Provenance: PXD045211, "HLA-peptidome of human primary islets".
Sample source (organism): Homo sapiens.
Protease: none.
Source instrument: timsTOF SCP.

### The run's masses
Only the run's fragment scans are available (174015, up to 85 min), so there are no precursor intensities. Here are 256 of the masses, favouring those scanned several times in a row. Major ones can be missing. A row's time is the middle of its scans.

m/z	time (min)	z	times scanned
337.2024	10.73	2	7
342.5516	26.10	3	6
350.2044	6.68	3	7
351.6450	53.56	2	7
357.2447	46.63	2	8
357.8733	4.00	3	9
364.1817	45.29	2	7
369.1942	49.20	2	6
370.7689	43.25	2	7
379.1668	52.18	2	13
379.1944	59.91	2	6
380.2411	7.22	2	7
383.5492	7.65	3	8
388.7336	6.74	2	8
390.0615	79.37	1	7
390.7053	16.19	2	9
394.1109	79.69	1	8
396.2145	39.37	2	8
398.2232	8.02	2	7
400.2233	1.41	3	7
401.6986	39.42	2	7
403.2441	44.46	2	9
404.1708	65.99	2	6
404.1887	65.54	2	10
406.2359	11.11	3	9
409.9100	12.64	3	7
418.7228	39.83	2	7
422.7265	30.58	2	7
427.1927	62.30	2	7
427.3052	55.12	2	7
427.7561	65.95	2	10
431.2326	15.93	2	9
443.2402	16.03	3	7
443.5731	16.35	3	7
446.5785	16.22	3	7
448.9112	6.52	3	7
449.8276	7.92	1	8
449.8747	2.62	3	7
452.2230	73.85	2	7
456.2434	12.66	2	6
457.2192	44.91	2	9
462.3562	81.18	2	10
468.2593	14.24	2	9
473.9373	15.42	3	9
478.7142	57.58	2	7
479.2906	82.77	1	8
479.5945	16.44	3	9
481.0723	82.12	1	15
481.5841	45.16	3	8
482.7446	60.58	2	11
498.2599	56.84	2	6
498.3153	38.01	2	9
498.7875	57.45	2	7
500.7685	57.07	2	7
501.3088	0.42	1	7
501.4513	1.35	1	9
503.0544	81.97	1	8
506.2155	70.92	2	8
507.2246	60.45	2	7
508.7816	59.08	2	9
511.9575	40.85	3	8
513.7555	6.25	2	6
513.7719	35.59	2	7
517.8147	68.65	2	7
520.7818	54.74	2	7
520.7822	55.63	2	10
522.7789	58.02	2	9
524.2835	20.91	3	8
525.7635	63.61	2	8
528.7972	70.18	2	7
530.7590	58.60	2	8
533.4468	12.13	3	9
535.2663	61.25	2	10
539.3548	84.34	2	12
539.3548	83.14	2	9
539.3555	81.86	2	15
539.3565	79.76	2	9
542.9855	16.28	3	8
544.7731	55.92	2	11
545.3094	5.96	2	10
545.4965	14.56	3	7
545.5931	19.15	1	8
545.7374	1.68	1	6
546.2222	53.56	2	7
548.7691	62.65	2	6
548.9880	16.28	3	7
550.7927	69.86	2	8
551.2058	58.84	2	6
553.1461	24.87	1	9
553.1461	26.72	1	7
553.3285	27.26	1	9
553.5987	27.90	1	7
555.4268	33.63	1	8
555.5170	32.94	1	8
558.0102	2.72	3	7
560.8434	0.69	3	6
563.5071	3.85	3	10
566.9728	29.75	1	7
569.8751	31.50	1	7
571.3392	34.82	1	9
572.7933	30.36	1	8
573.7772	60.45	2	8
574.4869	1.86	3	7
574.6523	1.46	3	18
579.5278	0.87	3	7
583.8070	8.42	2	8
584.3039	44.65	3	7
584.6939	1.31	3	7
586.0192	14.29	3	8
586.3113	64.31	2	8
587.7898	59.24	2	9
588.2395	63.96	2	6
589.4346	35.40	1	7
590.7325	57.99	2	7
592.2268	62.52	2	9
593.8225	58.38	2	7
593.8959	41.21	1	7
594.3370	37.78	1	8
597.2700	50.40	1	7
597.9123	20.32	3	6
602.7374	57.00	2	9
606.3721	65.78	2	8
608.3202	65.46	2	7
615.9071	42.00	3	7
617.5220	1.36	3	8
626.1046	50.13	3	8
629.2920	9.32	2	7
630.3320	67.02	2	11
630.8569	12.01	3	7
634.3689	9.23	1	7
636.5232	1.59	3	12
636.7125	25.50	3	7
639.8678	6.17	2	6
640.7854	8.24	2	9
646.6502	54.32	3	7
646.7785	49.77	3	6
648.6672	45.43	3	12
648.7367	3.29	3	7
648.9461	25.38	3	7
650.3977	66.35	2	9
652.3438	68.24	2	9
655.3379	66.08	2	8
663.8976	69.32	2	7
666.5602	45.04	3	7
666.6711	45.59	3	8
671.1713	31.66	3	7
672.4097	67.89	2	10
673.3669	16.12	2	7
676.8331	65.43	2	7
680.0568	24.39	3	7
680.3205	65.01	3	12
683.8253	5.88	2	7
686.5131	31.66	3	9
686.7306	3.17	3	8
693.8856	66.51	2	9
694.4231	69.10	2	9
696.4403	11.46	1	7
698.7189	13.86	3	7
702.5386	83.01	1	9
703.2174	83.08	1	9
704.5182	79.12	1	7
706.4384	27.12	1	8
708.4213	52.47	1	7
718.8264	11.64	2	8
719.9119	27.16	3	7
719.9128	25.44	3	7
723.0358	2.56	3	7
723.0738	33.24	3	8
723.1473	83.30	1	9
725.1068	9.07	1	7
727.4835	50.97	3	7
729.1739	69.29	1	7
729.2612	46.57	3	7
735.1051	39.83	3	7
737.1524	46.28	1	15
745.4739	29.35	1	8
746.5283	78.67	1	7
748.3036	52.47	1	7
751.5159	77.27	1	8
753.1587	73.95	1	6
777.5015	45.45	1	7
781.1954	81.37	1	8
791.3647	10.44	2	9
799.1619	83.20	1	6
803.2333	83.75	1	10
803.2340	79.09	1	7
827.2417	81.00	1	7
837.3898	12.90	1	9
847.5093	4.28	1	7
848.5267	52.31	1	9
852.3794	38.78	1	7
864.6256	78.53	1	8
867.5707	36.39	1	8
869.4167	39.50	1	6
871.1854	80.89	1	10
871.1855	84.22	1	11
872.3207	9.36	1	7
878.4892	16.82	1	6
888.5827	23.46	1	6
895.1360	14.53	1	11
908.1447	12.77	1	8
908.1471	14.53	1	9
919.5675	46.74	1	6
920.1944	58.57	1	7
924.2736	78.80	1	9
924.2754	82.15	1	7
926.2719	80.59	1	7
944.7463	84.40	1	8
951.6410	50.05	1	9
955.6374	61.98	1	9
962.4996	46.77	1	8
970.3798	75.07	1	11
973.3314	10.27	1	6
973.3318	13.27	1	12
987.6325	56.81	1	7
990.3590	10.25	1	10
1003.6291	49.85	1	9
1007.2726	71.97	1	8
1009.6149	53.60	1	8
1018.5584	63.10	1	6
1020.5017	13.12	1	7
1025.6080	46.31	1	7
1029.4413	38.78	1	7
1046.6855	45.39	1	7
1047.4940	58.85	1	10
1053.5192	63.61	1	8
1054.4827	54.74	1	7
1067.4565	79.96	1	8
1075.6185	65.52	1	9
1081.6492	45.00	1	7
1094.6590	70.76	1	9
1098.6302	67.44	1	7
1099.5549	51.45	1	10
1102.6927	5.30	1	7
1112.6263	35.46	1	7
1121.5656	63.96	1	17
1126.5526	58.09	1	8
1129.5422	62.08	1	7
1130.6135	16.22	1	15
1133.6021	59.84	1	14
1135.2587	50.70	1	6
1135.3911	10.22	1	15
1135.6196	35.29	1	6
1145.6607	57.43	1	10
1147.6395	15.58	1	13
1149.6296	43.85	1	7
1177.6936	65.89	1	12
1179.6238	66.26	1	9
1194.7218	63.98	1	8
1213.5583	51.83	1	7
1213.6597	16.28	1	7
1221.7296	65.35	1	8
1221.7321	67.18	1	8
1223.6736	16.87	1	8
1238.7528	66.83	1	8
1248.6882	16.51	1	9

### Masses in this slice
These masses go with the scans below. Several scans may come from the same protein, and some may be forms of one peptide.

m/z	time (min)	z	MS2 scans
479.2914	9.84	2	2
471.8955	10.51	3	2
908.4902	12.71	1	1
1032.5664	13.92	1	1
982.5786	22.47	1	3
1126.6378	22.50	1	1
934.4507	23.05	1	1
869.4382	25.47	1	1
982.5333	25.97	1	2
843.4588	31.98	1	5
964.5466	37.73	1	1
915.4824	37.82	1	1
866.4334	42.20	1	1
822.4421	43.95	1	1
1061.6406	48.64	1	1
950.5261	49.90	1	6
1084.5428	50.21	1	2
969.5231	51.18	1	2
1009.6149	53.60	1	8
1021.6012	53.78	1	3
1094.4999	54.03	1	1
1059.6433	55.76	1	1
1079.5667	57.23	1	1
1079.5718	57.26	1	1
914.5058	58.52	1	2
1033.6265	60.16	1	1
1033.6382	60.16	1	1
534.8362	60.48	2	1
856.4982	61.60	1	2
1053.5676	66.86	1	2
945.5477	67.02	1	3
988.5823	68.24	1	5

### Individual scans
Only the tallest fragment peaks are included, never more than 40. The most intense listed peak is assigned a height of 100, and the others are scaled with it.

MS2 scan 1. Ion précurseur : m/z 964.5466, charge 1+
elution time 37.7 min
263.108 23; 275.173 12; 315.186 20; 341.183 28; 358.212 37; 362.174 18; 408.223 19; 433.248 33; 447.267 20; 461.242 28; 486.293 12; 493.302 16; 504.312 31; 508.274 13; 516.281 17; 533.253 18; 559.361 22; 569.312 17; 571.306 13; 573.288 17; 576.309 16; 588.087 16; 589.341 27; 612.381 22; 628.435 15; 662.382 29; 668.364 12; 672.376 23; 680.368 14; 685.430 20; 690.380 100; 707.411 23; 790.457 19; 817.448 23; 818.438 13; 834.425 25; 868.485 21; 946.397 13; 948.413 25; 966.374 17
Top candidate: FDVVKTQK
Confidence in the match: 0.99
Fragment annotation: b6 (690.380), y3-H2O (358.212), a4 (433.248), y4 (504.312), a6 (662.382), b4 (461.242), b5 (589.341), b2 (263.108), y7 (817.448), b6-H2O (672.376), y6-NH3 (685.430), a7 (790.457), b3 (362.174), b7 (818.438), b5-H2O (571.306), y2 (275.173), y4-H2O (486.293)

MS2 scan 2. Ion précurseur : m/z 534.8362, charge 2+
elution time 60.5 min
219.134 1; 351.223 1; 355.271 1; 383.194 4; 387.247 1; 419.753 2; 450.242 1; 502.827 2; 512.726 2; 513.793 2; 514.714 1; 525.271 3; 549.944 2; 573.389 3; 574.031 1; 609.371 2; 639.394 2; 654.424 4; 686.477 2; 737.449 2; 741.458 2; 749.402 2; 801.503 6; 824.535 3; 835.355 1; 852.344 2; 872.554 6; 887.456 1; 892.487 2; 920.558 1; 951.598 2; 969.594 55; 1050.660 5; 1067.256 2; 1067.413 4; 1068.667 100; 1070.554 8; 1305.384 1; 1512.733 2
Top candidate: VPADLLKLSL
Confidence in the match: 0.99
Fragment annotation: prec (1068.667), y9 (969.594), y8 (872.554), y7 (801.503), b4 (383.194), y5 (573.389), y9-H2O (951.598), b6 (609.371), b7 (737.449), y6 (686.477), y2 (219.134), int(LLK) (355.271), b9-NH3 (920.558)

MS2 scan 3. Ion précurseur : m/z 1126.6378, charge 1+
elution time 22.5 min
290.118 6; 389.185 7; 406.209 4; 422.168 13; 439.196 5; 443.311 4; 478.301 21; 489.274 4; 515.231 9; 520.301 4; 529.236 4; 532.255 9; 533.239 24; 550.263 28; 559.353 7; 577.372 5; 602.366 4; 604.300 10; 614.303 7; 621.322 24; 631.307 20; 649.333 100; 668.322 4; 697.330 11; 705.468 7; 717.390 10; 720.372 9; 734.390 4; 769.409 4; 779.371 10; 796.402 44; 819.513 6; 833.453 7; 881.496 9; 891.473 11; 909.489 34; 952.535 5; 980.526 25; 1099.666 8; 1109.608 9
Top candidate: GSYNKVFLAK
Confidence in the match: 0.99
Fragment annotation: b6 (649.333), b7 (796.402), b8 (909.489), b5 (550.263), b9 (980.526), b5-NH3 (533.239), y4 (478.301), b4 (422.168), b8-H2O (891.473), b7-NH3 (779.371), b5-H2O (532.255), a8 (881.496), prec-NH3 (1109.608), y6 (705.468), y7 (819.513), y5 (577.372), a9 (952.535), int(YNK) (406.209)

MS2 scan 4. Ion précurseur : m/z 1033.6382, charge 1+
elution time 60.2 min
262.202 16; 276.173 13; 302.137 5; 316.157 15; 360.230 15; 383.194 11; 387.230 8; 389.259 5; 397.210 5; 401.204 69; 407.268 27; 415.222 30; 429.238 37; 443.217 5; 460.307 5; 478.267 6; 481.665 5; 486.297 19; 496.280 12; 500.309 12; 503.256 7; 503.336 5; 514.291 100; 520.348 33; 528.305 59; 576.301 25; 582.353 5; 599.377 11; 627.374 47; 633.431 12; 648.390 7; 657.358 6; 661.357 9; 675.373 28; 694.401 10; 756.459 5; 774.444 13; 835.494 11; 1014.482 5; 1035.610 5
Top candidate: VVSDILFKI
Confidence in the match: 0.99
Fragment annotation: b5 (514.291), b4 (401.204), b6 (627.374), int(SDIL) (429.238), y4 (520.348), int(VSDI) (415.222), y3 (407.268), a5 (486.297), int(SDI) (316.157), b7 (774.444), int(FK) (276.173), y5 (633.431), b5-H2O (496.280), a6 (599.377), y7 (835.494), b4-H2O (383.194), int(VSD) (302.137), y3-H2O (389.259)

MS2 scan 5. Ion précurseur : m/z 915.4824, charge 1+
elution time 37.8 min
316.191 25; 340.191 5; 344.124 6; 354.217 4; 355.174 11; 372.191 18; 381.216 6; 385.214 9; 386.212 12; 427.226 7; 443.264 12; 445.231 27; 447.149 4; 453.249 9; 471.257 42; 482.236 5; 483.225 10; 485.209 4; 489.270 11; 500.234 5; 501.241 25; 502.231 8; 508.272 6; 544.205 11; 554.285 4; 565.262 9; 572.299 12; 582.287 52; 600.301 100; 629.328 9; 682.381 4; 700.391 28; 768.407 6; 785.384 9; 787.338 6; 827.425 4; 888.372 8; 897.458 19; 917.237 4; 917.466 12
Top candidate: SQVGVEPSI
Confidence in the match: 0.99
Fragment annotation: b6 (600.301), b6-H2O (582.287), b5 (471.257), y7 (700.391), y4 (445.231), y3 (316.191), b4 (372.191), a5 (443.264), a6 (572.299), b5-H2O (453.249), int(VGVE) (385.214), y4-H2O (427.226), y7-H2O (682.381)

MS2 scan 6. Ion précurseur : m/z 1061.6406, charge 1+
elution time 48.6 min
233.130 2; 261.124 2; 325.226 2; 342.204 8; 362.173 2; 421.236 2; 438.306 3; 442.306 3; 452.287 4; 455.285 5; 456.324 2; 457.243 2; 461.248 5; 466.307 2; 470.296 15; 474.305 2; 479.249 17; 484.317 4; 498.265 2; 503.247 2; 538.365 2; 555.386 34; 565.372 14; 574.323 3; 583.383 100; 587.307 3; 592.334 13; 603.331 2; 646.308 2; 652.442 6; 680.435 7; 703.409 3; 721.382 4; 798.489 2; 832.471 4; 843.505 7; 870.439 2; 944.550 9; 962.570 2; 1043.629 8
Top candidate: KLVELPYTV
Confidence in the match: 0.95
Fragment annotation: b5 (583.383), a5 (555.386), y4 (479.249), b4 (470.296), b5-H2O (565.372), y5 (592.334), b8 (944.550), int(LVE) (342.204), prec-H2O (1043.629), b7 (843.505), b6 (680.435), a6 (652.442), int(LVEL) (455.285), y4-H2O (461.248), b4-H2O (452.287), y6 (721.382), a4 (442.306), y5-H2O (574.323), int(PYT) (362.173), int(PY) (261.124), int(ELPY) (503.247), int(PY-CO) (233.130)

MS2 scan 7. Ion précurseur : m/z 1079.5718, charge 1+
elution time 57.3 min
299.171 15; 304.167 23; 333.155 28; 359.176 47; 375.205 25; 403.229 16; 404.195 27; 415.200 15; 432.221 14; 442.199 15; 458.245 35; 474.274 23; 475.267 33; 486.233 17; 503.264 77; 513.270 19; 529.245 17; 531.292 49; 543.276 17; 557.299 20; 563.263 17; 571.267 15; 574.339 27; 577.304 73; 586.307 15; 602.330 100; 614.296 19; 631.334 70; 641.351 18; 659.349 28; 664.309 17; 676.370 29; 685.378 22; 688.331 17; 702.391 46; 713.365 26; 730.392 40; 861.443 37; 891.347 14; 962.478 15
Top candidate: AQGFVVGAMTV
Confidence in the match: 0.99
Fragment annotation: b6 (602.330), b5 (503.264), y6 (577.304), int(VGAM) (359.176), a8 (702.391), b8 (730.392), b9 (861.443), a5 (475.267), y7 (676.370), int(QGF) (333.155), b7 (659.349), b4 (404.195), a6 (574.339), b8-NH3 (713.365), int(GFV) (304.167), b7-H2O (641.351), b5-NH3 (486.233), int(GFVV) (403.229), b10 (962.478), int(QGFV) (432.221)

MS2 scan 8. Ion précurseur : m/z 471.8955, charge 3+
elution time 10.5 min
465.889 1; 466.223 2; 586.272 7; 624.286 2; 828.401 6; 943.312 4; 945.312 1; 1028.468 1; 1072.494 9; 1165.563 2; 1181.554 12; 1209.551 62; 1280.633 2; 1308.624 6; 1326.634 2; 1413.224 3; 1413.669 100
Top candidate: RQWDDRGTGHVS
Confidence in the match: 0.85
Competing matches: other, 0.15
Fragment annotation: prec (1413.669), b10 (1209.551), a10 (1181.554), b9 (1072.494), b4 (586.272), y8 (828.401), b11 (1308.624), a11 (1280.633), prec-NH3+++ (466.223), prec-H2O+++ (465.889)

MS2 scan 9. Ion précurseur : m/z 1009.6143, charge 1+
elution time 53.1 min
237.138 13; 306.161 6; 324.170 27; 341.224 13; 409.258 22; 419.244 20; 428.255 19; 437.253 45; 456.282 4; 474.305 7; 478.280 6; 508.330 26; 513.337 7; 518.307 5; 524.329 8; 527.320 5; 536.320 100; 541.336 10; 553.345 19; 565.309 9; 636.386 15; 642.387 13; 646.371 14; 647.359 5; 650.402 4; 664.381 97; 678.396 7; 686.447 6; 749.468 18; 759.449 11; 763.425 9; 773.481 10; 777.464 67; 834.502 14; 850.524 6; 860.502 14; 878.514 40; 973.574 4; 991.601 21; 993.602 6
Top candidate: HVSLVQLTL
Confidence in the match: 0.99
Fragment annotation: b5 (536.320), b6 (664.381), b7 (777.464), b4 (437.253), b8 (878.514), b3 (324.170), a5 (508.330), a4 (409.258), prec-H2O (991.601), b4-H2O (419.244), int(SLVQ) (428.255), a7 (749.468), a6 (636.386), b6-H2O (646.371), b8-H2O (860.502), int(LVQ) (341.224), b2 (237.138), b7-H2O (759.449), y7 (773.481), a8 (850.524), y6 (686.447), b6-NH3 (647.359), b5-H2O (518.307), y4-H2O (456.282)

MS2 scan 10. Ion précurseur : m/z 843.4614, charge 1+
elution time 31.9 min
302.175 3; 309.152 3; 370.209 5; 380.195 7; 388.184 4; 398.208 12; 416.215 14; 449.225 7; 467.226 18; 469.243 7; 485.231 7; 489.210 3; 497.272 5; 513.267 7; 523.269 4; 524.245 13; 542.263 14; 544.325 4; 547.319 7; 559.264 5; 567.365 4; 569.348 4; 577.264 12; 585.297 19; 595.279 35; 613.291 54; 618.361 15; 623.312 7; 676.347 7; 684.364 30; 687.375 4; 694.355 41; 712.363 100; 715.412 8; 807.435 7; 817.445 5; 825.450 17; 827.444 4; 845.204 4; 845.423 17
Top candidate: GPAATSGAVL
Confidence in the match: 0.98
Fragment annotation: b9 (712.363), b8 (613.291), b9-H2O (694.355), b8-H2O (595.279), a8 (585.297), b6-H2O (467.226), prec-H2O (825.450), y7 (618.361), b7 (542.263), b7-H2O (524.245), b5 (398.208), b6 (485.231), y6 (547.319), b5-H2O (380.195), a5 (370.209)

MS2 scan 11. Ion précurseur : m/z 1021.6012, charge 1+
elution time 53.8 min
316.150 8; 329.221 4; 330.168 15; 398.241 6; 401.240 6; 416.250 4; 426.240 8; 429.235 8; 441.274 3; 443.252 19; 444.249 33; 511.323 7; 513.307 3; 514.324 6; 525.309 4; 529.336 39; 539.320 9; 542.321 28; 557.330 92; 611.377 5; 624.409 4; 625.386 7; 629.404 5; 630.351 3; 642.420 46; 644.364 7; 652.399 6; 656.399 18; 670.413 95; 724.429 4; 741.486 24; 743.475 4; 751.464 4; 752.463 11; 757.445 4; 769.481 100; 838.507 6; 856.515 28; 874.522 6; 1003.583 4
Top candidate: KVTDIIVSF
Confidence in the match: 0.99
Fragment annotation: b7 (769.481), b6 (670.413), b5 (557.330), a6 (642.420), a5 (529.336), b4 (444.249), b8 (856.515), a7 (741.486), int(TDII) (443.252), int(TDI) (330.168), b7-NH3 (752.463), b5-H2O (539.320), b4-H2O (426.240), int(VTD) (316.150), int(VTDI) (429.235), b8-H2O (838.507), b6-H2O (652.399), prec-H2O (1003.583), b3 (329.221), b7-H2O (751.464), a4 (416.250), int(DIIV) (441.274)

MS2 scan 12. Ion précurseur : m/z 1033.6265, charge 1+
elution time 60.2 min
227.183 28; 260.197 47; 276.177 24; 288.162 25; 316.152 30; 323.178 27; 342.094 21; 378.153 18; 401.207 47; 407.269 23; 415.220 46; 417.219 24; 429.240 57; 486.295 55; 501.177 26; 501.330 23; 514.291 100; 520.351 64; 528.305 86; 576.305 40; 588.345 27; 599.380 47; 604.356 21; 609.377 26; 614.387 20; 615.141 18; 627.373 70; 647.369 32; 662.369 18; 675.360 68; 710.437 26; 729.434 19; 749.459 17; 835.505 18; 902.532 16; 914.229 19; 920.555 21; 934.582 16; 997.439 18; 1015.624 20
Same precursor as scan 4 and at about the same time. Shared peaks include that scan's b4, b5, b6, y3, y4 and y7.
Top candidate: VVSDILFKI
Confidence in the match: 0.99
Fragment annotation: b5 (514.291), b6 (627.373), y4 (520.351), int(SDIL) (429.240), a5 (486.295), b4 (401.207), a6 (599.380), y2 (260.197), int(VSDI) (415.220), int(SDI) (316.152), b6-H2O (609.377), y3 (407.269), prec-H2O (1015.624), y7 (835.505), y8 (934.582), b8 (902.532)

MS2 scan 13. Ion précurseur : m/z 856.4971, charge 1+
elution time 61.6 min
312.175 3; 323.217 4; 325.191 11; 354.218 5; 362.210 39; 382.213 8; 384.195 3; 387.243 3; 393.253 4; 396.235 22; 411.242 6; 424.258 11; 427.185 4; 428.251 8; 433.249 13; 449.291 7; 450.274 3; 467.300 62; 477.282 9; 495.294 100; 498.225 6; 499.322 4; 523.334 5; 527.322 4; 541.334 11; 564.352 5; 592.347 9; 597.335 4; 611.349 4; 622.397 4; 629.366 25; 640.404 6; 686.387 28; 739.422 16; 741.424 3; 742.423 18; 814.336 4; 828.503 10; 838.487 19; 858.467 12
Top candidate: GLGPVAPFV
Confidence in the match: 0.99
Fragment annotation: b6 (495.294), a6 (467.300), y3 (362.210), y7 (686.387), y6 (629.366), prec-H2O (838.487), b8 (739.422), y4 (433.249), b4 (325.191), b5 (424.258), b6-H2O (477.282), b7 (592.347), a7 (564.352)

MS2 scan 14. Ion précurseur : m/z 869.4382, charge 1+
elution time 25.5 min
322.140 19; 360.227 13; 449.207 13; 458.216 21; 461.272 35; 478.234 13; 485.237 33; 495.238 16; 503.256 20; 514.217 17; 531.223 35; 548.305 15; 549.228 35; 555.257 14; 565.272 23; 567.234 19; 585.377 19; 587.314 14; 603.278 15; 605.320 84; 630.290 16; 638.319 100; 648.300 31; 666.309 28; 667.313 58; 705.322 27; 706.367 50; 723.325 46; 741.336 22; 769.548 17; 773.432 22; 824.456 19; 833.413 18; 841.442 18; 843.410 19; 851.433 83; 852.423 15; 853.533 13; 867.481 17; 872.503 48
Top candidate: YTGSTGVGK
Confidence in the match: 0.99
Fragment annotation: a7 (638.319), y7 (605.320), prec-H2O (851.433), y8 (706.367), b8 (723.325), y5 (461.272), b6-H2O (549.228), b7-H2O (648.300), b7 (666.309), b8-H2O (705.322), b3 (322.140), b6 (567.234), y6 (548.305), prec-NH3 (852.423), y7-H2O (587.314), y4 (360.227)

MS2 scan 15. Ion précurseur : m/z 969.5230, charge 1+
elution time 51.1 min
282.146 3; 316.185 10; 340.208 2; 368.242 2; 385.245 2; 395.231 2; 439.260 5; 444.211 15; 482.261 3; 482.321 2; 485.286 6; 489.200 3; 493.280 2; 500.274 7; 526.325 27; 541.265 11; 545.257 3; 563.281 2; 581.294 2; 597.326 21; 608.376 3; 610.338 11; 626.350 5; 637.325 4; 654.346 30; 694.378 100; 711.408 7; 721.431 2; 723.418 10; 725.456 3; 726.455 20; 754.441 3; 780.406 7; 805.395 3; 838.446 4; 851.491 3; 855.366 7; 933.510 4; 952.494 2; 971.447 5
Top candidate: SQVEPLPSL
Confidence in the match: 0.95
Fragment annotation: b6 (654.346), y5 (526.325), b4 (444.211), b5 (541.265), y3 (316.185), a6 (626.350), int(VEPL) (439.260), b6-NH3 (637.325), b8 (838.446), y7 (754.441), int(PLPS) (395.231), prec-NH3 (952.494)

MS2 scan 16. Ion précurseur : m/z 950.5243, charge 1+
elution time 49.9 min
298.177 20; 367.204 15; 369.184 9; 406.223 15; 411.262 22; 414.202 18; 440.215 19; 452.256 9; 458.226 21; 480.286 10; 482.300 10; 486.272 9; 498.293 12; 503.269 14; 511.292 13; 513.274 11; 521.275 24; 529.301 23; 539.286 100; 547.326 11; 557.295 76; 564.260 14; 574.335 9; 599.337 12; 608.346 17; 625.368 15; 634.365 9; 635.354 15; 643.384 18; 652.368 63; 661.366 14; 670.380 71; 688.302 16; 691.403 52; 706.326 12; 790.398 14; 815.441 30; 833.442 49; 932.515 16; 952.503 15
Top candidate: ATSPTVLYV
Confidence in the match: 0.99
Fragment annotation: b6-H2O (539.286), b6 (557.295), b7 (670.380), b7-H2O (652.368), y6 (691.403), b8 (833.442), a6 (529.301), int(PTVL) (411.262), b5 (458.226), int(PTV) (298.177), b5-H2O (440.215), prec-H2O (932.515)

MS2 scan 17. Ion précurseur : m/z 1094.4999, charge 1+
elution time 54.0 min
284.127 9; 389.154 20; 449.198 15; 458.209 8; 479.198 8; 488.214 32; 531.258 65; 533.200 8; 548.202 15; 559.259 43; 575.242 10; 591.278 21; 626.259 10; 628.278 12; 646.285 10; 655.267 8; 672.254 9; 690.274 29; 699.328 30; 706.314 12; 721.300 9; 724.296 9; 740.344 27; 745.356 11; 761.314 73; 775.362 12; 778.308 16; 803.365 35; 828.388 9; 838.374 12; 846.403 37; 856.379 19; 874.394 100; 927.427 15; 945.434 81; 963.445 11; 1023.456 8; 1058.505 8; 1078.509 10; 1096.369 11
Top candidate: APADGFSDLAM
Confidence in the match: 0.95
Fragment annotation: b9 (874.394), b10 (945.434), b8 (761.314), a6 (531.258), b6 (559.259), a9 (846.403), int(PADGF) (488.214), y7 (740.344), b9-H2O (856.379), b10-H2O (927.427), y4 (449.198), b7-H2O (628.278), int(PADGFS) (575.242), b7 (646.285), int(PAD) (284.127), y10 (1023.456)

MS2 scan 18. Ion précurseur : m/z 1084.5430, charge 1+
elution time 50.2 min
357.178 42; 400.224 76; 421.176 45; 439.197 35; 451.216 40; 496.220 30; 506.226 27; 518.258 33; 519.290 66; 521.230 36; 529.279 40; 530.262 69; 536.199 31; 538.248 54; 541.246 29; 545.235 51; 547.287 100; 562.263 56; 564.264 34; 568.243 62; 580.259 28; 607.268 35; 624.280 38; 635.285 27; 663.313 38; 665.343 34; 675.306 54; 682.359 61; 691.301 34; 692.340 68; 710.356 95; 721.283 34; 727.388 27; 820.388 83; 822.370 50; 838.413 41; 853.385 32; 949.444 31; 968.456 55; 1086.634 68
Top candidate: TLGQFYQEV
Confidence in the match: 0.99
Fragment annotation: b5 (547.287), b6 (710.356), b7-H2O (820.388), b4 (400.224), b5-NH3 (530.262), b6-H2O (692.340), a5 (519.290), int(FYQE) (568.243), a6 (682.359), y4 (538.248), int(YQE) (421.176), y3-H2O (357.178), b7 (838.413), b5-H2O (529.279), y4-NH3 (521.230), int(QFY) (439.197), y7-NH3 (853.385), b8-H2O (949.444), int(GQFY) (496.220)

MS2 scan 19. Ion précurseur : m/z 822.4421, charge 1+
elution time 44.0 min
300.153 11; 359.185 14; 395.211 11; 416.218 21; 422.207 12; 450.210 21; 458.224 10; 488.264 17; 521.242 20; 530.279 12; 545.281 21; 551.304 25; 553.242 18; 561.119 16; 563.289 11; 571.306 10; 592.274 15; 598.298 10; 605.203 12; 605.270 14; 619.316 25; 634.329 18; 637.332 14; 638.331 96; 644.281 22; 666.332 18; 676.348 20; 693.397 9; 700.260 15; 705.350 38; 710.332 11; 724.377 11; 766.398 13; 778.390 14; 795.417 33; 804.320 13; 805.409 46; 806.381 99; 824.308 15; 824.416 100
Top candidate: ALSGSFAAV
Confidence in the match: 0.95
Fragment annotation: y7 (638.331), prec-NH3 (805.409), b8 (705.350), y6 (551.304), b6-H2O (545.281), b5 (416.218), b7 (634.329), b6 (563.289)

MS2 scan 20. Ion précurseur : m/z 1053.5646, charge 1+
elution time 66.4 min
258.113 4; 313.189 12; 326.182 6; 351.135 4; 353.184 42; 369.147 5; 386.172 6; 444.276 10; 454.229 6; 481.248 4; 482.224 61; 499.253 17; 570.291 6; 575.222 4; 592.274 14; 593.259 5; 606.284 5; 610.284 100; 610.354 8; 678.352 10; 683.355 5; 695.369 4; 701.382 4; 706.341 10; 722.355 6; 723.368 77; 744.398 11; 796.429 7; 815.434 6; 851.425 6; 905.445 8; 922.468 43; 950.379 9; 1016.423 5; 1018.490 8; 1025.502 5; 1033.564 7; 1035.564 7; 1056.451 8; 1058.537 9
Top candidate: [Gln->pyro-Glu]-QLQEQLQAL
Confidence in the match: 0.99
Fragment annotation: b5 (610.284), b6 (723.368), b4 (482.224), b8 (922.468), b3 (353.184), int(LQEQ) (499.253), b5-H2O (592.274), y3-H2O (313.189), b6-NH3 (706.341), b8-NH3 (905.445), a4 (454.229), int(QEQ) (386.172), b7 (851.425), b5-NH3 (593.259), y6 (701.382), a6 (695.369), int(QE) (258.113)

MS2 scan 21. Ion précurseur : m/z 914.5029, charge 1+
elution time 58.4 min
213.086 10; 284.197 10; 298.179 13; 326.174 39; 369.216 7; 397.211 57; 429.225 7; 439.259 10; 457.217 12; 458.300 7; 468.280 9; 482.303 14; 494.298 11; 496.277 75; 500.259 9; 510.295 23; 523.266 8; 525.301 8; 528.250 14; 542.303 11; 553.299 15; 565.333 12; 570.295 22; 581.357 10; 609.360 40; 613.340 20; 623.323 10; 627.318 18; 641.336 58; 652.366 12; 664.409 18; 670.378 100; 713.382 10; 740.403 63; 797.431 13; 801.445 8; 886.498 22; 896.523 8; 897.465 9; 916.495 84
Top candidate: LMPDIAVGV
Confidence in the match: 0.99
Fragment annotation: y7 (670.378), int(PDIAV) (496.277), b7 (740.403), b6 (641.336), int(PDIA) (397.211), int(PDI) (326.174), b5 (570.295), a6 (613.340), int(PDIAVG) (553.299), b8 (797.431), y7-H2O (652.366), b4 (457.217), a5 (542.303), int(IAV) (284.197), b6-H2O (623.323), prec-NH3 (897.465), y8 (801.445), y5 (458.300), a4 (429.225)

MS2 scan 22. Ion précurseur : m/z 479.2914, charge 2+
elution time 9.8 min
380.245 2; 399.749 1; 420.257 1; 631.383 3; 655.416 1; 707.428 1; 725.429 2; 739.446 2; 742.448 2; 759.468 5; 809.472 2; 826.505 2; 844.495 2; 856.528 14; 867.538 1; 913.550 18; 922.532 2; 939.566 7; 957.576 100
Top candidate: TPKKLGNSL
Confidence in the match: 0.99
Fragment annotation: prec (957.576), y8 (856.528), y7 (759.468), y6 (631.383), b8-NH3 (809.472), b8 (826.505), b7 (739.446), y7++ (380.245), y7-NH3 (742.448), y8-NH3++ (420.257)

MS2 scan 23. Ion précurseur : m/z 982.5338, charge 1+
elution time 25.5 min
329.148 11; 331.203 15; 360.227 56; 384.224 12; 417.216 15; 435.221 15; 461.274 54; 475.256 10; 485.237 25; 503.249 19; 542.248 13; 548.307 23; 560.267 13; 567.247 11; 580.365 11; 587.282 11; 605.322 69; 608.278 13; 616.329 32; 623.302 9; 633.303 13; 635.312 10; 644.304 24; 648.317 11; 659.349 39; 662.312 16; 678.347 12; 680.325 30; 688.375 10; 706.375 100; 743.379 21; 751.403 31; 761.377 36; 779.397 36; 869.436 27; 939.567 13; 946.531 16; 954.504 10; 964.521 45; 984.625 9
Against scan 14, this peptide measures about 113.10 Da heavier. The peaks in common include scan 14's y4, y5, y6, y7 and y8. Moved by the same mass: that scan's b6 to 680.325 (b7 here), b7 to 779.397 (b8 here).
Top candidate: LYTGSTGVGK
Confidence in the match: 0.99
Fragment annotation: y8 (706.375), y7 (605.322), y4 (360.227), y5 (461.274), prec-H2O (964.521), b8-H2O (761.377), b8 (779.397), a8 (751.403), b7 (680.325), y9 (869.436), y6 (548.307), b7-H2O (662.312), b4 (435.221), y8-H2O (688.375), b6 (623.302)

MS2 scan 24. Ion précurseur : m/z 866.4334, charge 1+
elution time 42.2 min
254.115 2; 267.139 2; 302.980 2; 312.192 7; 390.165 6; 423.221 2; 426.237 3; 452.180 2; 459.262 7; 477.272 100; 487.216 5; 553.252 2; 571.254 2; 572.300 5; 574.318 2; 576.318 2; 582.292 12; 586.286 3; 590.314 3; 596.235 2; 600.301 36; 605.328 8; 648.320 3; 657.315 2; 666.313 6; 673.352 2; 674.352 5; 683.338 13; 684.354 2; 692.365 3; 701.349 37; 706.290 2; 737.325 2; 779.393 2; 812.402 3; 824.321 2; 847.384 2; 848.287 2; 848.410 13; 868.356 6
Top candidate: SSSQPLTF
Confidence in the match: 0.99
Fragment annotation: y4 (477.272), b7 (701.349), b6 (600.301), b7-H2O (683.338), prec-H2O (848.410), b6-H2O (582.292), y5 (605.328), int(PLT) (312.192), y4-H2O (459.262), b4 (390.165), a6 (572.300), y6-H2O (674.352), b5 (487.216), int(SQPL) (426.237), y6 (692.365), a7 (673.352), y7 (779.393)

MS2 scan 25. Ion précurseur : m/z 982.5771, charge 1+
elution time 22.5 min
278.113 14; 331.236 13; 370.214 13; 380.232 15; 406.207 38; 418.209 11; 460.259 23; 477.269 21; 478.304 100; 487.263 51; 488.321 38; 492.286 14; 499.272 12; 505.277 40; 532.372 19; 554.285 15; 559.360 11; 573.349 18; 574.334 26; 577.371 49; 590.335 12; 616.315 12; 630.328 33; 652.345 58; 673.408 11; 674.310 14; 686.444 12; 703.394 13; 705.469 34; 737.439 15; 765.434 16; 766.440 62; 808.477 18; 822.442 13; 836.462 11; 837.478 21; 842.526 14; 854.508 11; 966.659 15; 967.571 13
Compared with scan 3, the neutral mass is about 144.06 Da lighter. Shared peaks include scan 3's y4, y5 and y6. Shifted by that mass: scan 3's b4 to 278.113 (b2 here), b5 to 406.207 (b3 here), b6 to 505.277 (b4 here), b7 to 652.345 (b5 here), b8 to 765.434 (b6 here).
Top candidate: YNKVFLAK
Confidence in the match: 0.99
Fragment annotation: y4 (478.304), b5 (652.345), b4-H2O (487.263), y5 (577.371), b4 (505.277), b3 (406.207), int(KVFL) (488.321), y6 (705.469), a7 (808.477), b6 (765.434), a6 (737.439), b2 (278.113), y3 (331.236), b7 (836.462)

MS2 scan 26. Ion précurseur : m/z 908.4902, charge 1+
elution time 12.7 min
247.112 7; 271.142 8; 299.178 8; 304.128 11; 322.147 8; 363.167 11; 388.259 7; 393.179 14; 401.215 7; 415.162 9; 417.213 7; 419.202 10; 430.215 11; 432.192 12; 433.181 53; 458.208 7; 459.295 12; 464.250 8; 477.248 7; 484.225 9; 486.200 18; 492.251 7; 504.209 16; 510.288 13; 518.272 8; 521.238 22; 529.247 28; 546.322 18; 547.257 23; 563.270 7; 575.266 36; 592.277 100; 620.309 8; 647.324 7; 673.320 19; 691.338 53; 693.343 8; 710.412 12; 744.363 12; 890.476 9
Top candidate: AQYSAAVAK
Confidence in the match: 0.99
Fragment annotation: b6 (592.277), b7 (691.338), b4-NH3 (433.181), b5 (521.238), y6 (546.322), b5-NH3 (504.209), int(YSAA) (393.179), b8-H2O (744.363), b4-H2O (432.192), y5 (459.295), b3 (363.167), int(YSA-H2O) (304.128), prec-H2O (890.476), int(YSA) (322.147), y4 (388.259)

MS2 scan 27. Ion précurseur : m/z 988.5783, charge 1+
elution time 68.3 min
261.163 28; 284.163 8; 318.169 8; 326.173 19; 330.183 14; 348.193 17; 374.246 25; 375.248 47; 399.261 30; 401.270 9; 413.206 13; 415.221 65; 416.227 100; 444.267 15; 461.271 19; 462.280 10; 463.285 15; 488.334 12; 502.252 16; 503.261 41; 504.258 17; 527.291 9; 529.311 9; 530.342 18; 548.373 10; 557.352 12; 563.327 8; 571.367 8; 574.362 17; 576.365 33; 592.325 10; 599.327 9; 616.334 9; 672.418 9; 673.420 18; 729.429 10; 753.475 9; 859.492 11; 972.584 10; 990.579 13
Top candidate: FLSILPGEL
Confidence in the match: 0.80
Competing matches: FLLLSPVEA, 0.10
More than one peptide fits the precursor and some of the fragments.
Fragment annotation (top candidate): y4 (415.221), b2 (261.163), b4 (461.271), b5 (574.362), b3 (348.193), b4 M+1 (462.280), y3 (318.169)

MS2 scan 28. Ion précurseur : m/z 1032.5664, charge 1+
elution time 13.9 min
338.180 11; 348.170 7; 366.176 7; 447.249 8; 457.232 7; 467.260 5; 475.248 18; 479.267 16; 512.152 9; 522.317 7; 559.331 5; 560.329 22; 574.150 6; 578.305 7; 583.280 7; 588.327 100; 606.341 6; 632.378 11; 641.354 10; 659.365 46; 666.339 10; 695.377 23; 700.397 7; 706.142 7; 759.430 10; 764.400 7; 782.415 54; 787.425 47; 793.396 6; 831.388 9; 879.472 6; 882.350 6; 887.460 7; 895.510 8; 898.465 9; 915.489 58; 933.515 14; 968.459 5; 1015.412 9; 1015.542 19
Top candidate: HISHIAQQV
Confidence in the match: 0.99
Fragment annotation: b5 (588.327), b8 (915.489), y7 (782.415), b7 (787.425), b6 (659.365), y6 (695.377), a5 (560.329), prec-NH3 (1015.542), b4 (475.248), b3 (338.180), b6-H2O (641.354), a7 (759.430), b8-NH3 (898.465), y8 (895.510), a4 (447.249), b4-H2O (457.232), y7-H2O (764.400)

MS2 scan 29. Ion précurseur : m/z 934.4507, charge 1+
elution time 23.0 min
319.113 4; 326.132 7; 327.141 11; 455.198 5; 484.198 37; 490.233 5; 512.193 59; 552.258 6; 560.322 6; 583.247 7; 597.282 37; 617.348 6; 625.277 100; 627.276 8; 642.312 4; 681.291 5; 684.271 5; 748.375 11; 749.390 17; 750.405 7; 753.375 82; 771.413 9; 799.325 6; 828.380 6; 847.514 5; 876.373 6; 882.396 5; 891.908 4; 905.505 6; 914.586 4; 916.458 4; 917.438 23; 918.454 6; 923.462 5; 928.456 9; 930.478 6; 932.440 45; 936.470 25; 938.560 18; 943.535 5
Top candidate: ADMGHLKY
Confidence in the match: 0.99
Fragment annotation: b6 (625.277), b7 (753.375), b5 (512.193), a6 (597.282), a5 (484.198), y6 (748.375), int(MGH) (326.132), y5 (617.348), y4 (560.322)

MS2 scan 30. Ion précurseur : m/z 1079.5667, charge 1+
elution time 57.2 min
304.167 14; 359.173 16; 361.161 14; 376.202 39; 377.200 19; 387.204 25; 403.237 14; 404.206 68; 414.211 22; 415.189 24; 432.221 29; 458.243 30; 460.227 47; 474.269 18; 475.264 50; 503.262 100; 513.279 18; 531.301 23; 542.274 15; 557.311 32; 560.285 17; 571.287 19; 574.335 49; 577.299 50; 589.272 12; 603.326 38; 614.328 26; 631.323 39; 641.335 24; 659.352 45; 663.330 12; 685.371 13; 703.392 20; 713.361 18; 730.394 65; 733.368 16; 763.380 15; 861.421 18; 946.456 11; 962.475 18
The same precursor as scan 7 and at about the same time. Recurring here: that scan's b4, b5, b7, b8, b10 and y6.
Top candidate: AQGFVVGAMTV
Confidence in the match: 0.99
Fragment annotation: b5 (503.262), b4 (404.206), b8 (730.394), a5 (475.264), y6 (577.299), y5-H2O (460.227), b7 (659.352), a4 (376.202), int(QGFV) (432.221), b7-H2O (641.335), a4 M+1 (377.200), b9 (861.421), b10 (962.475), b8-NH3 (713.361), int(VGAM) (359.173), int(GFVV) (403.237), int(GFV) (304.167)

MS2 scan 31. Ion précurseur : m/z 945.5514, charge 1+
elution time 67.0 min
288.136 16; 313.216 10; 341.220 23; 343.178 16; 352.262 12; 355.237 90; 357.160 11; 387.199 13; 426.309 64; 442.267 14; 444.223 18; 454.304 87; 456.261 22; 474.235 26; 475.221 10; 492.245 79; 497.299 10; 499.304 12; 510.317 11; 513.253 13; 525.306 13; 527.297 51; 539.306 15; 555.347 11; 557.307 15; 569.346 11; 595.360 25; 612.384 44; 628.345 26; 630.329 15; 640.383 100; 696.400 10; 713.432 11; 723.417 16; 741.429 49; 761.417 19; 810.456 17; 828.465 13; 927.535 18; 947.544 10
Top candidate: ALLGVWTSV
Confidence in the match: 0.99
Fragment annotation: b6 (640.383), b4 (355.237), b5 (454.304), y4 (492.245), a5 (426.309), b7 (741.429), a6 (612.384), y4-H2O (474.235), int(LGVW) (456.261), y7 (761.417), int(GVWT) (444.223), prec-H2O (927.535), b8-H2O (810.456), b7-H2O (723.417), int(WT) (288.136), int(GVW) (343.178), y6-H2O (630.329), int(VWT) (387.199), b8 (828.465), a7 (713.432)

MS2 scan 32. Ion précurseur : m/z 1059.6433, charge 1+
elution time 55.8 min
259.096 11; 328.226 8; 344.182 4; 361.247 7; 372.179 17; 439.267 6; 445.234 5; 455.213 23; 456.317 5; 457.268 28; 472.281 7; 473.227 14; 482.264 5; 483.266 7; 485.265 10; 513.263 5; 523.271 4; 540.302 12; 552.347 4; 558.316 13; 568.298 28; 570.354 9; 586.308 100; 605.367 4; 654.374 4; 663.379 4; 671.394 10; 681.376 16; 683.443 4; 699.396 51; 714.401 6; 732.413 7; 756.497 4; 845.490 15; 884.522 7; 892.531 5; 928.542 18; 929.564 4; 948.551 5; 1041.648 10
Top candidate: TLIEELKTL
Confidence in the match: 0.99
Fragment annotation: b5 (586.308), b6 (699.396), b5-H2O (568.298), b4 (457.268), b8 (928.542), int(IEE) (372.179), b6-H2O (681.376), y7 (845.490), a5 (558.316), int(EE) (259.096), a6 (671.394), int(LIEE) (485.265), b3 (328.226), y6 (732.413), y3 (361.247), int(ELKT) (472.281), y6-H2O (714.401), y4-H2O (456.317)

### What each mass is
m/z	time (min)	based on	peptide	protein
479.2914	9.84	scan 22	TPKKLGNSL	NUMA1
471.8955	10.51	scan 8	RQWDDRGTGHVS	PPP4R3A (or a close relative)
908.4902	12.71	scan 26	AQYSAAVAK	ITIH4
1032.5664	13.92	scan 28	HISHIAQQV	ATF1
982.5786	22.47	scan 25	YNKVFLAK	PSMD8
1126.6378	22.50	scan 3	GSYNKVFLAK	PSMD8
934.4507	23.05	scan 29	ADMGHLKY	PCNA
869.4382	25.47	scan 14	YTGSTGVGK	ALDH3A1
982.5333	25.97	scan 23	LYTGSTGVGK	ALDH3A1
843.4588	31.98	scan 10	GPAATSGAVL	PSMD8
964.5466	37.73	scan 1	FDVVKTQK	SLC25A40
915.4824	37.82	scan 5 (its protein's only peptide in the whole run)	SQVGVEPSI	ACAT2 (rests on one peptide)
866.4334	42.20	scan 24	SSSQPLTF	KDM3B
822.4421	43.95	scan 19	ALSGSFAAV	SLC25A40
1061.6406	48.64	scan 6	KLVELPYTV	OSGEP
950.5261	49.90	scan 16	ATSPTVLYV	OSGEP
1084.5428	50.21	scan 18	TLGQFYQEV	ITIH4
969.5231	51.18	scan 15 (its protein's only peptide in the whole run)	SQVEPLPSL	MCM3AP (rests on one peptide)
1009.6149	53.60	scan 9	HVSLVQLTL	PCNA
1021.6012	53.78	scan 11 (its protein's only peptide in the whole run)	KVTDIIVSF	MYH14 (rests on one peptide)
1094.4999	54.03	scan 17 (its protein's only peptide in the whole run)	APADGFSDLAM	GLG1 (rests on one peptide)
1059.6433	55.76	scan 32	TLIEELKTL	ATF1
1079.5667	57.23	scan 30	AQGFVVGAMTV	HIGD1A
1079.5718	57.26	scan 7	AQGFVVGAMTV	HIGD1A
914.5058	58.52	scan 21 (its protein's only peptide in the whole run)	LMPDIAVGV	BTBD7 (rests on one peptide)
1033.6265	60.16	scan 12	VVSDILFKI	TBC1D2B
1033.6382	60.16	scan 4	VVSDILFKI	TBC1D2B
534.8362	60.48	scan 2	VPADLLKLSL	ASPH
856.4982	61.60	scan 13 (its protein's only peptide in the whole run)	GLGPVAPFV	MFSD5 (rests on one peptide)
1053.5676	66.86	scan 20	[Gln->pyro-Glu]-QLQEQLQAL	NUMA1
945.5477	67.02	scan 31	ALLGVWTSV	ASPH
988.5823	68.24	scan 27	FLSILPGEL (uncertain)	-

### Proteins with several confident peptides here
- Scans 1 and 19: 2 peptides of Mitochondrial glutathione transporter SLC25A40 (SLC25A40, Q8TBP6). These scans cover residues 243-251 and 256-263 of its 338 residues.
- Scans 2 and 31: 2 peptides of Aspartyl/asparaginyl beta-hydroxylase (ASPH, Q12797). These scans cover residues 62-70 and 414-423 of its 758 residues.
- Scans 3, 10 and 25: 3 peptides of 26S proteasome non-ATPase regulatory subunit 8 (PSMD8, P48556). These scans cover residues 79-88 and 239-248 of its 350 residues.
- Scans 6 and 16: 2 peptides of tRNA N6-adenosine threonylcarbamoyltransferase (OSGEP, Q9NPF4). These scans cover residues 123-131 and 189-197 of its 335 residues.
- Scans 9 and 29: 2 peptides of Proliferating cell nuclear antigen (PCNA, P12004). These scans cover residues 44-52 and 242-249 of its 261 residues.
- Scans 14 and 23: 2 peptides of Aldehyde dehydrogenase, dimeric NADP-preferring (ALDH3A1, P30838). These scans cover residues 185-194 of its 453 residues.
- Scans 18 and 26: 2 peptides of Inter-alpha-trypsin inhibitor heavy chain H4 (ITIH4, Q14624). These scans cover residues 103-111 and 874-882 of its 930 residues.
- Scans 20 and 22: 2 peptides of Nuclear mitotic apparatus protein 1 (NUMA1, Q14980). These scans cover residues 699-707 and 2055-2063 of its 2115 residues.
- Scans 28 and 32: 2 peptides of Cyclic AMP-dependent transcription factor ATF-1 (ATF1, P18846). These scans cover residues 24-32 and 254-262 of its 271 residues.